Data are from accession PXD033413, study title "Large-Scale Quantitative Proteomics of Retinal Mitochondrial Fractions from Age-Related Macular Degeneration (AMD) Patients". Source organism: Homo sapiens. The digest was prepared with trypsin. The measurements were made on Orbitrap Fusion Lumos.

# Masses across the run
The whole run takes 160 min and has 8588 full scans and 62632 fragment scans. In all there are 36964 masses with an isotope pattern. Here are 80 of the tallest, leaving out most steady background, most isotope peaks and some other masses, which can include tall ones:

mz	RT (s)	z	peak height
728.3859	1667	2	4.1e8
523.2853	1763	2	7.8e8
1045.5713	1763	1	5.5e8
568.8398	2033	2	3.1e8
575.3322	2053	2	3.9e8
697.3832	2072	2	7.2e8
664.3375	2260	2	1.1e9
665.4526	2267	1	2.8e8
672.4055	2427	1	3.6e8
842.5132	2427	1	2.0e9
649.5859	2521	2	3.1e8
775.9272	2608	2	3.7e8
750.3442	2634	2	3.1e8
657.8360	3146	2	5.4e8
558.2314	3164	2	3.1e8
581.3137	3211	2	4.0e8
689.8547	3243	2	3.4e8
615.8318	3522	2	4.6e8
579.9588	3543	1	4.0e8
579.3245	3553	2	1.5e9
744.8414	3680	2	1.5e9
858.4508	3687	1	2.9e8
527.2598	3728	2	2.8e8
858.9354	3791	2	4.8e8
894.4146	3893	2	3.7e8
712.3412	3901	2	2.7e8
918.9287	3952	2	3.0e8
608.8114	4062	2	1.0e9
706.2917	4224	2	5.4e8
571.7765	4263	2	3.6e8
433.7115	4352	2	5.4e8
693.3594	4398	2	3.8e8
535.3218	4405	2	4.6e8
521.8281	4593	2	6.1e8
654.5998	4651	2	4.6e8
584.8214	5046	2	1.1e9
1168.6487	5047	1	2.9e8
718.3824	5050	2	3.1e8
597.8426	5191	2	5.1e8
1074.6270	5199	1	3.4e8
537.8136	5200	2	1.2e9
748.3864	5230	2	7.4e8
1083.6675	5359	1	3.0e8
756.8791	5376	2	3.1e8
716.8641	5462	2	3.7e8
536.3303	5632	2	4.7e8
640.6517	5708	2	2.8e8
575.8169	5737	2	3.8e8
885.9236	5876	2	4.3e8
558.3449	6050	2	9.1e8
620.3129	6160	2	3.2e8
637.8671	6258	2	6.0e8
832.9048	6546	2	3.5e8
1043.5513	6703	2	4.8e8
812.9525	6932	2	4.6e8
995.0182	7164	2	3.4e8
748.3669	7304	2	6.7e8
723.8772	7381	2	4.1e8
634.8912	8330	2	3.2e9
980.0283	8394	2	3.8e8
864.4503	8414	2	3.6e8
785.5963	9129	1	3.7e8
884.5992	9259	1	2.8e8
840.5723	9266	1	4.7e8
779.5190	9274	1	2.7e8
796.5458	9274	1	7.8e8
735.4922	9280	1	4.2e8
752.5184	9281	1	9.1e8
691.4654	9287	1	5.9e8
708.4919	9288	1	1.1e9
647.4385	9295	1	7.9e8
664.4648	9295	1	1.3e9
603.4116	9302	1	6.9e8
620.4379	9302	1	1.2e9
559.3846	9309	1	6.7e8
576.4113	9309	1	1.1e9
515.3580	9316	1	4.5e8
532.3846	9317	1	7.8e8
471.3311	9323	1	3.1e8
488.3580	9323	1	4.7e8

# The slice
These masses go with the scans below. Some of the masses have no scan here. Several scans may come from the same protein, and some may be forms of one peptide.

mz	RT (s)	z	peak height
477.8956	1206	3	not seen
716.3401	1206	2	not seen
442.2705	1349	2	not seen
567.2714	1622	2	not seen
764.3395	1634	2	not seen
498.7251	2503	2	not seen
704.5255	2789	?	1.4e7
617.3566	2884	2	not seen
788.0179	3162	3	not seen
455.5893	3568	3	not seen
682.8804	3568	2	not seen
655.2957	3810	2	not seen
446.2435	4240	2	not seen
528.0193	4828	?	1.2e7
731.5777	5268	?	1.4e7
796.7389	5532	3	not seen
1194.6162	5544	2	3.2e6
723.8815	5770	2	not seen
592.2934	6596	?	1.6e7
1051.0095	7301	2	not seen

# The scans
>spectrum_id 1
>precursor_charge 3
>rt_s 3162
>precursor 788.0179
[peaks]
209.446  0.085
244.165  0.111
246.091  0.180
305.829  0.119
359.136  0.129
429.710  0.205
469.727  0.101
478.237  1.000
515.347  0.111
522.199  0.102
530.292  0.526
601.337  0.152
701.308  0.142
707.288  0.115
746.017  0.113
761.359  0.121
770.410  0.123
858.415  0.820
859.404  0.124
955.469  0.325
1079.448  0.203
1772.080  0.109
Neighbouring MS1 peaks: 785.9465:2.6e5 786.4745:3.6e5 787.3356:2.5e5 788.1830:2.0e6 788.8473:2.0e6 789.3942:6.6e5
Match: [Acetyl]-AMNYNAKDEVDGGPPC[Carbamidomethyl]APGGTAK
Match confidence: 90%
From: Cell cycle control protein 50A (TMEM30A, Q9NV96)
Matched peaks: 246.09 [int. MN] | 359.14 [b3] | 429.71 [y9++] | 469.73 [y10-NH3++] | 478.24 [y10++] | 522.20 [b4] | 530.29 [y6] | 601.34 [y7] | 707.29 [b6] | 761.36 [y8] | 858.42 [y9] | 955.47 [y10] | 1079.45 [b9]

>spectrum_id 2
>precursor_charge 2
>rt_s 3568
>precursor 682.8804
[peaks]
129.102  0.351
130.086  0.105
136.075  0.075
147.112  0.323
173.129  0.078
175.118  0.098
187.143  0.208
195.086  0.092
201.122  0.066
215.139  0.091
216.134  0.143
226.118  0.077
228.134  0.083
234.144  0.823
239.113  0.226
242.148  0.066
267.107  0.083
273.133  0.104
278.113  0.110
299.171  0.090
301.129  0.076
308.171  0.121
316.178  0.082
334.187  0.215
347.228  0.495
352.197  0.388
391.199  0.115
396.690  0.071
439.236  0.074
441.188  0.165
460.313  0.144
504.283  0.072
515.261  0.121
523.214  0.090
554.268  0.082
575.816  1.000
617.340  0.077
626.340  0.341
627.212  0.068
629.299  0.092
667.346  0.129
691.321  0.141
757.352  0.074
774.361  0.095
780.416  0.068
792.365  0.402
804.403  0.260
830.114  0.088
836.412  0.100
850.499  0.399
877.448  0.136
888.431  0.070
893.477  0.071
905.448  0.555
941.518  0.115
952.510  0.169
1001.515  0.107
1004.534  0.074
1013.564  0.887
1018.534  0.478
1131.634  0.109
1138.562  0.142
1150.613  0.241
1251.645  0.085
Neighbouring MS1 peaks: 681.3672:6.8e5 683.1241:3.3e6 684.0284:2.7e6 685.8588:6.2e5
Match: ITHYNYLILSK
Match confidence: 99%
From: Complement C5 (C5, P01031)
Matched peaks: 129.10 [y1-H2O] | 130.09 [y1-NH3] | 136.08 [Imm-Y] | 147.11 [y1] | 173.13 [int. LS-CO] | 187.14 [a2] | 201.12 [int. LS] | 215.14 [b2] | 216.13 [y2-H2O] | 234.14 [y2] | 239.11 [int. TH] | 273.13 [int. HY-CO] | 278.11 [int. YN] | 301.13 [int. HY] | 334.19 [b3-H2O] | 347.23 [y3] | 352.20 [b3] | 391.20 [int. NYL] | 396.69 [b6++] | 460.31 [y4] | 504.28 [int. NYLI] | 515.26 [b4] | 575.82 [y9++] | 617.34 [y10-H2O++] | 626.34 [y10++] | 629.30 [b5] | 774.36 [b6-H2O] | 792.37 [b6] | 850.50 [y7] | 888.43 [b7-NH3] | 905.45 [b7] | 1001.52 [b8-NH3] | 1013.56 [y8] | 1018.53 [b8] | 1150.61 [y9]

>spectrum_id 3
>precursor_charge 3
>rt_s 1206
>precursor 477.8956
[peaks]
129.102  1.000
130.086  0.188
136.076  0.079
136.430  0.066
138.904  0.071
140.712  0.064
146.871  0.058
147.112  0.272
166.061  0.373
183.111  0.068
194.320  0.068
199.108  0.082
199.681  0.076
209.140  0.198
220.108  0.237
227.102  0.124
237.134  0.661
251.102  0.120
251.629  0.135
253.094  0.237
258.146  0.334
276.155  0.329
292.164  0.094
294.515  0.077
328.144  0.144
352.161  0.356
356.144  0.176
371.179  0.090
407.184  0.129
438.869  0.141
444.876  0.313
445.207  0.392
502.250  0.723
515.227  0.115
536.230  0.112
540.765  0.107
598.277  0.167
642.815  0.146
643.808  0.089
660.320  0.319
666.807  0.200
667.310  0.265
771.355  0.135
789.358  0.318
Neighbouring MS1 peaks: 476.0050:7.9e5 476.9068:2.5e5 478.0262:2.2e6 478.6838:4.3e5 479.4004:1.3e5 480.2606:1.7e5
Match: VHDYKEGTPEEK
Match confidence: 99%
From: Rab-like protein 3 (RABL3, Q5HYI8)
Matched peaks: 129.10 [y1-H2O] | 130.09 [y1-NH3] | 136.08 [Imm-Y] | 147.11 [y1] | 199.11 [int. TP] | 209.14 [a2] | 227.10 [int. PE] | 237.13 [b2] | 251.63 [y4++] | 253.09 [int. HD] | 258.15 [y2-H2O] | 276.16 [y2] | 292.16 [int. YK] | 352.16 [b3] | 356.14 [int. PEE] | 444.88 [y11+++] | 445.21 [y11+++ 13C] | 502.25 [y4] | 515.23 [b4] | 540.77 [y9++] | 598.28 [y10++] | 660.32 [y6] | 666.81 [y11++] | 667.31 [y11++ 13C] | 771.36 [y7-H2O] | 789.36 [y7]

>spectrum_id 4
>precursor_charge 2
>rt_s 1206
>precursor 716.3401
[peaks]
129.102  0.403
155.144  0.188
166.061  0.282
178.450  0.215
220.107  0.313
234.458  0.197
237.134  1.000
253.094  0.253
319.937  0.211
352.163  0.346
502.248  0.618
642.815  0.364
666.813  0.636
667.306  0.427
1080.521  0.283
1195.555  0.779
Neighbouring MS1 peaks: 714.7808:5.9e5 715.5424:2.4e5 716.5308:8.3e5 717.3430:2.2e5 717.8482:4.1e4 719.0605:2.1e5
Same neutral mass as scan 3, at another charge and at about the same time. Recurring here: that scan's b2, b3, y4 and y11++.
Match: VHDYKEGTPEEK
Match confidence: 90%
From: Rab-like protein 3 (RABL3, Q5HYI8)
Matched peaks: 129.10 [y1-H2O] | 237.13 [b2] | 253.09 [int. HD] | 352.16 [b3] | 502.25 [y4] | 666.81 [y11++] | 1080.52 [y9] | 1195.56 [y10]

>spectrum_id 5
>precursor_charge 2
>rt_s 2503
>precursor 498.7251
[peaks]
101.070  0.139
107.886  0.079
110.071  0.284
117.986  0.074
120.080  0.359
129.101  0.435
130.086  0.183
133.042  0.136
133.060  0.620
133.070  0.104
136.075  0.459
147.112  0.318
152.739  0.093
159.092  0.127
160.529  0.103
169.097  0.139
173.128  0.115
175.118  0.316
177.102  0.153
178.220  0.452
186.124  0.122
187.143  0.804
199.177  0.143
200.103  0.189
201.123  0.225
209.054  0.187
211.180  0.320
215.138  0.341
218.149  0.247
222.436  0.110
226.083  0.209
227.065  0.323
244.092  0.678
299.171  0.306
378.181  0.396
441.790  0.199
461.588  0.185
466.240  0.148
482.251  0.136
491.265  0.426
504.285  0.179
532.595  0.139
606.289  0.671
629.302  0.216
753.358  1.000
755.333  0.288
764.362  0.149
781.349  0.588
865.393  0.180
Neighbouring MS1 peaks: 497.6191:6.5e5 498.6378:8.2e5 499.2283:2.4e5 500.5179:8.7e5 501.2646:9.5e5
Match: DQFDIC[Carbamidomethyl]AK
Match confidence: 99%
From: Solute carrier family 12 member 4 (SLC12A4, Q9UP95)
Matched peaks: 101.07 [Imm-Q] | 120.08 [Imm-F] | 129.10 [y1-H2O] | 130.09 [y1-NH3] | 133.04 [Imm-C(cam)] | 147.11 [y1] | 201.12 [y2-NH3] | 218.15 [y2] | 226.08 [b2-H2O] | 227.07 [b2-NH3] | 244.09 [b2] | 378.18 [y3] | 491.27 [y4] | 606.29 [y5] | 753.36 [y6]

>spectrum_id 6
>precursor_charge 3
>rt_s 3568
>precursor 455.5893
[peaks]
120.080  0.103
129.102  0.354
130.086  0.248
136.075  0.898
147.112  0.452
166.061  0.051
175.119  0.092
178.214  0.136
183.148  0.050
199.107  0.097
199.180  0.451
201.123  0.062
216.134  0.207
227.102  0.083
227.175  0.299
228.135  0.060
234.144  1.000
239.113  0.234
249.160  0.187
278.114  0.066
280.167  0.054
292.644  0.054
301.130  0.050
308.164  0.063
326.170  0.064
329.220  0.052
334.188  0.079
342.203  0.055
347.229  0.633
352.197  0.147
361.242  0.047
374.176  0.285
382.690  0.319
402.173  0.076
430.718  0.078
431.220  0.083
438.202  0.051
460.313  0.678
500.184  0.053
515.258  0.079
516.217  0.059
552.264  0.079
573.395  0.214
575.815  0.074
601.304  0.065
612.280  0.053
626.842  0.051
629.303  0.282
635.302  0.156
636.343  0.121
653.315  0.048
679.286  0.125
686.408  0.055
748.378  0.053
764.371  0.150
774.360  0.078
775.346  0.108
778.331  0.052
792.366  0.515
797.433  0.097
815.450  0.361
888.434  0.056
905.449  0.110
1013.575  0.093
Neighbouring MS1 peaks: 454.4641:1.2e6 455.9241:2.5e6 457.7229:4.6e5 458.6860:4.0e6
The same neutral mass as scan 2, at another charge and at about the same time. Shared peaks include scan 2's b5, b6, b7, y1, y2, y3, y4 and y9++.
Match: ITHYNYLILSK
Match confidence: 99%
From: Complement C5 (C5, P01031)
Matched peaks: 129.10 [y1-H2O] | 130.09 [y1-NH3] | 136.08 [Imm-Y] | 147.11 [y1] | 199.18 [int. LI-CO] | 201.12 [int. LS] | 216.13 [y2-H2O] | 227.18 [int. LI] | 234.14 [y2] | 239.11 [int. TH] | 278.11 [int. YN] | 301.13 [int. HY] | 329.22 [y3-H2O] | 334.19 [b3-H2O] | 347.23 [y3] | 352.20 [b3] | 402.17 [int. THY] | 460.31 [y4] | 515.26 [b4] | 516.22 [int. THYN] | 573.40 [y5] | 575.82 [y9++] | 601.30 [a5] | 612.28 [b5-NH3] | 629.30 [b5] | 764.37 [a6] | 774.36 [b6-H2O] | 775.35 [b6-NH3] | 792.37 [b6] | 905.45 [b7]

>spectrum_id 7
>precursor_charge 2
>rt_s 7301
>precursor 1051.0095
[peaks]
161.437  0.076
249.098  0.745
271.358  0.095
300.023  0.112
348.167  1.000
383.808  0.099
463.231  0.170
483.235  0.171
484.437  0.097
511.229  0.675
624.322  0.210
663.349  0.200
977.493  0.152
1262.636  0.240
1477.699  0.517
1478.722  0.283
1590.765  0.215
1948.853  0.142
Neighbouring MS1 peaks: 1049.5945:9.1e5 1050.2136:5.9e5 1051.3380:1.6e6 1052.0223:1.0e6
Match: [Gln->pyro-Glu]-QHVYIGSAGLDWQSLGQMK
Match confidence: 90%
From: Inactive phospholipase D5 (PLD5, Q8N7P1)
Matched peaks: 249.10 [b2] | 348.17 [b3] | 463.23 [y4] | 483.24 [a4] | 511.23 [b4] | 624.32 [b5] | 663.35 [y6] | 977.49 [y8] | 1262.64 [y11] | 1477.70 [y14] | 1590.77 [y15]

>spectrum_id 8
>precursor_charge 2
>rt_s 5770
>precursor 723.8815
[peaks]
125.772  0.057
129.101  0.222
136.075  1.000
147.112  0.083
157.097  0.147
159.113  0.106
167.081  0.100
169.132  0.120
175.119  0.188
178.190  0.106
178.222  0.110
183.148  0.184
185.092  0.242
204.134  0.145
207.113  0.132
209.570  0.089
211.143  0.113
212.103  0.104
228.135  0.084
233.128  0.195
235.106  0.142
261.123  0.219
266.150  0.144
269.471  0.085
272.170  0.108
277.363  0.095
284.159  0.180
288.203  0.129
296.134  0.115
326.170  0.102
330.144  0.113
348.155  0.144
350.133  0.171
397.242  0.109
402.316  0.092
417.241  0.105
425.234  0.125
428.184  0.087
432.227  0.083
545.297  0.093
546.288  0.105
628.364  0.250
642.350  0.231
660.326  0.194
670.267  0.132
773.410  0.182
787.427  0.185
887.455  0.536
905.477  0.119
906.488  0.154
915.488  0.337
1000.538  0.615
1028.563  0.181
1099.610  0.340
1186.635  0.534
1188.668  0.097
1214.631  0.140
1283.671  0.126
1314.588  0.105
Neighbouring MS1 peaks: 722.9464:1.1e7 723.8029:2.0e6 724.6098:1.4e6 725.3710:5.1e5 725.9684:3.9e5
Match: YPSVLNLNEELR
Match confidence: 99%
From: Disheveled-associated activator of morphogenesis 1 (DAAM1, Q9Y4D1)
Matched peaks: 136.08 [Imm-Y] | 157.10 [int. PS-CO] | 167.08 [int. PS-H2O] | 175.12 [y1] | 185.09 [int. PS] | 228.14 [int. LN] | 233.13 [a2] | 261.12 [b2] | 266.15 [int. PSV-H2O] | 284.16 [int. PSV] | 288.20 [y2] | 330.14 [b3-H2O] | 348.16 [b3] | 397.24 [int. PSVL] | 417.24 [y3] | 546.29 [y4] | 642.35 [y11++] | 660.33 [y5] | 773.41 [y6] | 787.43 [b7] | 887.46 [y7] | 1000.54 [y8] | 1099.61 [y9] | 1186.64 [y10] | 1283.67 [y11]

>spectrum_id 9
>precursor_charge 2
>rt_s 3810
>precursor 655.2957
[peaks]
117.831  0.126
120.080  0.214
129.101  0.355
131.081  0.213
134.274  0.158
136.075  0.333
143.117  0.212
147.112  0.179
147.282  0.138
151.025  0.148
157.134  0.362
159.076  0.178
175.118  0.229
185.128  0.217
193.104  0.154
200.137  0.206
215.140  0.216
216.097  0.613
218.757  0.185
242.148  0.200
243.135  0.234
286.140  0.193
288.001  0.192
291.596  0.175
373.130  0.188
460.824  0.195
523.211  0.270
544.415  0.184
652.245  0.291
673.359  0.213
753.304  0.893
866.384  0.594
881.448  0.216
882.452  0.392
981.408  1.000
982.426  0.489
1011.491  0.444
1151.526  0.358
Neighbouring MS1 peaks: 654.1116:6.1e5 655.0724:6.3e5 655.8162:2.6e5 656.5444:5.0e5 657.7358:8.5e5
Match: SAGLDLTEMC[Carbamidomethyl]GR
Match confidence: 99%
From: Enoyl-CoA delta isomerase 1, mitochondrial (ECI1, P42126)
Matched peaks: 131.08 [a2] | 159.08 [b2] | 175.12 [y1] | 215.14 [int. LT] | 216.10 [b3] | 242.15 [int. AGL] | 286.14 [int. GLD] | 523.21 [y4] | 652.25 [y5] | 753.30 [y6] | 866.38 [y7] | 981.41 [y8] | 1151.53 [y10]

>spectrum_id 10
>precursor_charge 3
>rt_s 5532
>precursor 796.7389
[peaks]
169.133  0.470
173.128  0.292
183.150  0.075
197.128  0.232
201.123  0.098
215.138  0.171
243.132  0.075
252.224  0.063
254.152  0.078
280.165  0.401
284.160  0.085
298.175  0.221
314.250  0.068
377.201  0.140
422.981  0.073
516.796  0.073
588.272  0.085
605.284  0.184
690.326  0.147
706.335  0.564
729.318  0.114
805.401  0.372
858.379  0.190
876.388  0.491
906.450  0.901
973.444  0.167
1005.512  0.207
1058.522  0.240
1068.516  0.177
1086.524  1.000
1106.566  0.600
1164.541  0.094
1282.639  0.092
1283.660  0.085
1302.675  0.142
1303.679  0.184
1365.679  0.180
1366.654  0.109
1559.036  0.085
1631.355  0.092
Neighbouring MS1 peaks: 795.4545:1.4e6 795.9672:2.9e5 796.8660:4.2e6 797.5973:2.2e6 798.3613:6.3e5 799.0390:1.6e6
Match: EIYFHGEPIPVTVTVTNNTEK
Match confidence: 99%
From: S-arrestin (SAG, P10523)
Matched peaks: 169.13 [int. PV-CO] | 173.13 [int. VT-CO] | 197.13 [int. PV] | 201.12 [int. VT] | 215.14 [a2] | 243.13 [b2] | 280.17 [int. PVT-H2O] | 298.18 [int. PVT] | 377.20 [y3] | 588.27 [y5-NH3] | 605.28 [y5] | 690.33 [b5] | 706.34 [y6] | 805.40 [y7] | 858.38 [b7-H2O] | 876.39 [b7] | 906.45 [y8] | 973.44 [b8] | 1005.51 [y9] | 1058.52 [a9] | 1068.52 [b9-H2O] | 1086.52 [b9] | 1106.57 [y10] | 1282.64 [b11] | 1302.68 [y12] | 1303.68 [y12 13C] | 1365.68 [b12-H2O]

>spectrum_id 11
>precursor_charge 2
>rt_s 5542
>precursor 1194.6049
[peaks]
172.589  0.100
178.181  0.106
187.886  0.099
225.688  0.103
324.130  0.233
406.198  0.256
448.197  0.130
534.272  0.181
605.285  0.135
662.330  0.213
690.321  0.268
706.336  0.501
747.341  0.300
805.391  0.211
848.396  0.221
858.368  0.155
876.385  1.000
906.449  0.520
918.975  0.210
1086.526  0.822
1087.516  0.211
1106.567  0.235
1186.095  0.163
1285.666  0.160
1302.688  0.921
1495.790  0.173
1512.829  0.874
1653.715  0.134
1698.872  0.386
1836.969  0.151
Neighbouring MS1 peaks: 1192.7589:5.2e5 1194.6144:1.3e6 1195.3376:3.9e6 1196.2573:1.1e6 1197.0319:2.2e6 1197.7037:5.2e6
The same neutral mass as scan 10, in a different charge state and at about the same time. Shared peaks include scan 10's b7, b9, y5, y6, y7, y8, y10 and y12.
Match: EIYFHGEPIPVTVTVTNNTEK
Match confidence: 99%
From: S-arrestin (SAG, P10523)
Matched peaks: 324.13 [int. HGE] | 406.20 [b3] | 448.20 [int. YFH] | 605.29 [y5] | 662.33 [a5] | 690.32 [b5] | 706.34 [y6] | 747.34 [b6] | 805.39 [y7] | 848.40 [a7] | 858.37 [b7-H2O] | 876.39 [b7] | 906.45 [y8] | 1086.53 [b9] | 1106.57 [y10] | 1186.10 [prec-NH3++] | 1285.67 [y12-NH3] | 1302.69 [y12] | 1495.79 [y14-NH3] | 1512.83 [y14] | 1698.87 [y16]

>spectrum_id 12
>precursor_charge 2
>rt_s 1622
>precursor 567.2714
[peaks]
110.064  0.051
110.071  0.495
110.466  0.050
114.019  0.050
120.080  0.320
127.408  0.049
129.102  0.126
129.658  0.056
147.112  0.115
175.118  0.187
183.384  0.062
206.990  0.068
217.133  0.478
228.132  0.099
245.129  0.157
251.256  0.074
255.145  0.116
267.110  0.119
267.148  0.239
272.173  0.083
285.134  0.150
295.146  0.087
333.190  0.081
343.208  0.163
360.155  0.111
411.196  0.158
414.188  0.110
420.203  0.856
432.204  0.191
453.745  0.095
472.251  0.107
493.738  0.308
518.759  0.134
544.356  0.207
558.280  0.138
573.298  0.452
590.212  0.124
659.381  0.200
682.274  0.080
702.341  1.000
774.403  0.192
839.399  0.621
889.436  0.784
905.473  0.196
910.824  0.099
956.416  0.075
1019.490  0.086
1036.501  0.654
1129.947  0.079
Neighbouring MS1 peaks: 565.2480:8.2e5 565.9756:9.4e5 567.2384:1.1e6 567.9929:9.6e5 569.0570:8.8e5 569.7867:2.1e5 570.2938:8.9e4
Match: FFHETEAPR
Match confidence: 99%
From: NADH dehydrogenase [ubiquinone] 1 alpha subcomplex subunit 6 (NDUFA6, P56556)
Matched peaks: 110.07 [Imm-H] | 120.08 [Imm-F] | 175.12 [y1] | 255.15 [y2-NH3] | 267.11 [int. HE] | 267.15 [a2] | 272.17 [y2] | 285.13 [int. FH] | 295.15 [b2] | 343.21 [y3] | 411.20 [y7-H2O++] | 414.19 [b3-H2O] | 420.20 [y7++] | 432.20 [b3] | 472.25 [y4] | 493.74 [y8++] | 573.30 [y5] | 702.34 [y6] | 839.40 [y7]

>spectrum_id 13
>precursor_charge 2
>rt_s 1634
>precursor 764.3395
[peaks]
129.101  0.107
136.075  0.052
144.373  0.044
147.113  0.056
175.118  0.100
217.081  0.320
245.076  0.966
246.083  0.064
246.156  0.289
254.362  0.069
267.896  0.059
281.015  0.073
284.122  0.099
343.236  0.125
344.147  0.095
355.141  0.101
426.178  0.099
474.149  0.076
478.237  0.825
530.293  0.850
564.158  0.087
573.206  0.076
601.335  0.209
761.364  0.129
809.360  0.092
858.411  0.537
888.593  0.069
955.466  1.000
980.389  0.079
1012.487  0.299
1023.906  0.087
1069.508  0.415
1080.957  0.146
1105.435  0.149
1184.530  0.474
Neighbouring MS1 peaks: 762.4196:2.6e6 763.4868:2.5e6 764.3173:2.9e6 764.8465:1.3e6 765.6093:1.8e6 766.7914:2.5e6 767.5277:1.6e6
Against scan 1, the neutral mass is about 834.37 Da lighter. Recurring here: scan 1's y6, y7, y8, y9, y10 and y10++. Moved by the same mass: that scan's b9 to 245.08 (b2 here).
Match: DEVDGGPPC[Carbamidomethyl]APGGTAK
Match confidence: 99%
From: Cell cycle control protein 50A (TMEM30A, Q9NV96)
Matched peaks: 129.10 [y1-H2O] | 147.11 [y1] | 217.08 [a2] | 245.08 [b2] | 344.15 [b3] | 355.14 [int. PPC[Carbamidomethyl]] | 426.18 [int. PPC[Carbamidomethyl]A] | 478.24 [y10++] | 530.29 [y6] | 573.21 [b6] | 601.34 [y7] | 761.36 [y8] | 858.41 [y9] | 955.47 [y10] | 980.39 [b10-H2O] | 1012.49 [y11] | 1069.51 [y12] | 1184.53 [y13]

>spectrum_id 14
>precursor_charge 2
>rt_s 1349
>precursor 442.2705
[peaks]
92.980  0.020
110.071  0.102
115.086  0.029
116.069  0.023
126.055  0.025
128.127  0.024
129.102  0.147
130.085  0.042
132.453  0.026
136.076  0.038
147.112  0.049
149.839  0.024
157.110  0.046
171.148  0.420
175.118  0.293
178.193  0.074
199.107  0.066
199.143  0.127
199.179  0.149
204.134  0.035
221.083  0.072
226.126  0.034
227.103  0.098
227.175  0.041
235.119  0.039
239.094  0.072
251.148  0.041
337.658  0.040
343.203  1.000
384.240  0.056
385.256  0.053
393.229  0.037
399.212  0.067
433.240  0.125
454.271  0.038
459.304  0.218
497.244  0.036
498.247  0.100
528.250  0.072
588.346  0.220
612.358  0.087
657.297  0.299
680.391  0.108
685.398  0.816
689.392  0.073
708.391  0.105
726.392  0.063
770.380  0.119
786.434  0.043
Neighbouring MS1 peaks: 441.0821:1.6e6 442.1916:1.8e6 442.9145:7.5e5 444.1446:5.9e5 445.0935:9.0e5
Match: VVPEGVKR
Match confidence: 95%
From: Complement C5 (C5, P01031)
Matched peaks: 157.11 [y1-H2O] | 171.15 [a2] | 175.12 [y1] | 199.11 [int. PE-CO] | 199.14 [b2] | 227.10 [int. PE] | 343.20 [y6++] | 385.26 [y3-NH3] | 459.30 [y4] | 588.35 [y5] | 685.40 [y6]
Likely interfering peptide: LLEEHSR (2+), giving 227.18 [b2] | 399.21 [y3] | 528.25 [y4] | 657.30 [y5] | 770.38 [y6]

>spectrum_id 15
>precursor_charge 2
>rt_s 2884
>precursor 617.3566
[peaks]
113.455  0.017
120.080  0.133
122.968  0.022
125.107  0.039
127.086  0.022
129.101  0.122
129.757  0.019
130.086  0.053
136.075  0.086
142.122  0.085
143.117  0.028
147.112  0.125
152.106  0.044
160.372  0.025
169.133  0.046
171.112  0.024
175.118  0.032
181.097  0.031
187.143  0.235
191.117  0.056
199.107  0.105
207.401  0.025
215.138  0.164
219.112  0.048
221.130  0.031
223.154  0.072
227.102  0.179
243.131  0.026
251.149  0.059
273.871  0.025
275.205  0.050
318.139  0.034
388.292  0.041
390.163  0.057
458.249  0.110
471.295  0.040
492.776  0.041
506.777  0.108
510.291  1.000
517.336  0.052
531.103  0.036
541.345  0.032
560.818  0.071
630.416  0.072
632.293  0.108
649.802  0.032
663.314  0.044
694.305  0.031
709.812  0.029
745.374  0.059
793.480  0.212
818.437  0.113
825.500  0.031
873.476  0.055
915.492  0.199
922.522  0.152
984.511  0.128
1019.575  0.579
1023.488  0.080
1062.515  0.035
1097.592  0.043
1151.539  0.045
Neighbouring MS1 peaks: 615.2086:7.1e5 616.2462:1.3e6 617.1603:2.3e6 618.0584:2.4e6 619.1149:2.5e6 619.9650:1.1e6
Match: LTPEYLELKK
Match confidence: 99%
From: Erlin-1 (ERLIN1, O75477)
Matched peaks: 129.10 [y1-H2O] | 130.09 [y1-NH3] | 136.08 [Imm-Y] | 147.11 [y1] | 171.11 [int. TP-CO] | 181.10 [int. TP-H2O] | 187.14 [a2] | 199.11 [int. TP] | 215.14 [b2] | 227.10 [int. PE] | 243.13 [int. LE] | 275.21 [y2] | 388.29 [y3] | 390.16 [int. PEY] | 510.29 [y8++] | 517.34 [y4] | 560.82 [y9++] | 630.42 [y5] | 632.29 [int. PEYLE] | 745.37 [int. PEYLEL] | 793.48 [y6] | 922.52 [y7] | 1019.58 [y8]

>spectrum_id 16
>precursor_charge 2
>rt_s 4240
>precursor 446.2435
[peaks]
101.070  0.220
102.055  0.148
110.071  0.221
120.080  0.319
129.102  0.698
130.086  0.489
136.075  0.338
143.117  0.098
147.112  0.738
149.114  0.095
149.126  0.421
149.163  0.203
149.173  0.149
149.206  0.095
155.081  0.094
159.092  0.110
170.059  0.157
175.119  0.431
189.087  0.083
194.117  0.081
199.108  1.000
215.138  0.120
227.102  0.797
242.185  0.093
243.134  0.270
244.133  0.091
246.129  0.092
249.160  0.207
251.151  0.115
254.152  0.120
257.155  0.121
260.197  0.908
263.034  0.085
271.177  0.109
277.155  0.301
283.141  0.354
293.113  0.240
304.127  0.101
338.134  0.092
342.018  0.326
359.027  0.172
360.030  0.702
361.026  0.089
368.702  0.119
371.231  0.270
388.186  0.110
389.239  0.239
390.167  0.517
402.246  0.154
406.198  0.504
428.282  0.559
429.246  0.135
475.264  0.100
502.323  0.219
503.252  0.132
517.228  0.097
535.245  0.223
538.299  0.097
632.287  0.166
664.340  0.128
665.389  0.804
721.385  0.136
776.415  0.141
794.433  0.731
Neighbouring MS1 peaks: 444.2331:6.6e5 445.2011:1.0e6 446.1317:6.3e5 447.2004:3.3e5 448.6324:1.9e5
Match: PEYLELK
Match confidence: 99%
From: Erlin-1 (ERLIN1, O75477)
Matched peaks: 102.06 [Imm-E] | 129.10 [y1-H2O] | 130.09 [y1-NH3] | 136.08 [Imm-Y] | 147.11 [y1] | 199.11 [a2] | 215.14 [int. LE-CO] | 227.10 [b2] | 242.19 [y2-H2O] | 243.13 [int. LE] | 249.16 [int. YL-CO] | 260.20 [y2] | 277.16 [int. YL] | 293.11 [int. EY] | 371.23 [y3-H2O] | 388.19 [int. EYL-H2O] | 389.24 [y3] | 390.17 [b3] | 406.20 [int. EYL] | 502.32 [y4] | 503.25 [b4] | 632.29 [b5] | 665.39 [y5] | 776.42 [y6-H2O] | 794.43 [y6]

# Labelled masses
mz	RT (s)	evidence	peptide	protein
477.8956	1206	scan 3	VHDYKEGTPEEK	RABL3
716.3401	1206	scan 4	VHDYKEGTPEEK	RABL3
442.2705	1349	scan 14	VVPEGVKR	C5
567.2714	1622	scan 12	FFHETEAPR	NDUFA6
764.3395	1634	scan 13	DEVDGGPPC[Carbamidomethyl]APGGTAK	TMEM30A
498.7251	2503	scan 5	DQFDIC[Carbamidomethyl]AK	SLC12A4
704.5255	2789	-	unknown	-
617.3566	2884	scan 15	LTPEYLELKK	ERLIN1
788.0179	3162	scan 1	[Acetyl]-AMNYNAKDEVDGGPPC[Carbamidomethyl]APGGTAK	TMEM30A
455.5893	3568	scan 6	ITHYNYLILSK	C5
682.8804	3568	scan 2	ITHYNYLILSK	C5
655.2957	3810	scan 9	SAGLDLTEMC[Carbamidomethyl]GR	ECI1
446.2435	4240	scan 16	PEYLELK	ERLIN1
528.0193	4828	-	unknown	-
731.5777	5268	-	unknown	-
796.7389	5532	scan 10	EIYFHGEPIPVTVTVTNNTEK	SAG
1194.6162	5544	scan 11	EIYFHGEPIPVTVTVTNNTEK	SAG
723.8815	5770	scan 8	YPSVLNLNEELR	DAAM1
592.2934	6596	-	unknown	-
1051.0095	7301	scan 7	[Gln->pyro-Glu]-QHVYIGSAGLDWQSLGQMK	PLD5

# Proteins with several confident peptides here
- Scans 1 and 13: 2 peptides of Cell cycle control protein 50A (TMEM30A, Q9NV96). These scans cover residues 2-24 of its 361 residues.
- Scans 2, 6 and 14: 2 peptides of Complement C5 (C5, P01031). These scans cover residues 496-506 and 929-936 of its 1676 residues.
- Scans 15 and 16: 2 peptides of Erlin-1 (ERLIN1, O75477). These scans cover residues 278-287 of its 348 residues.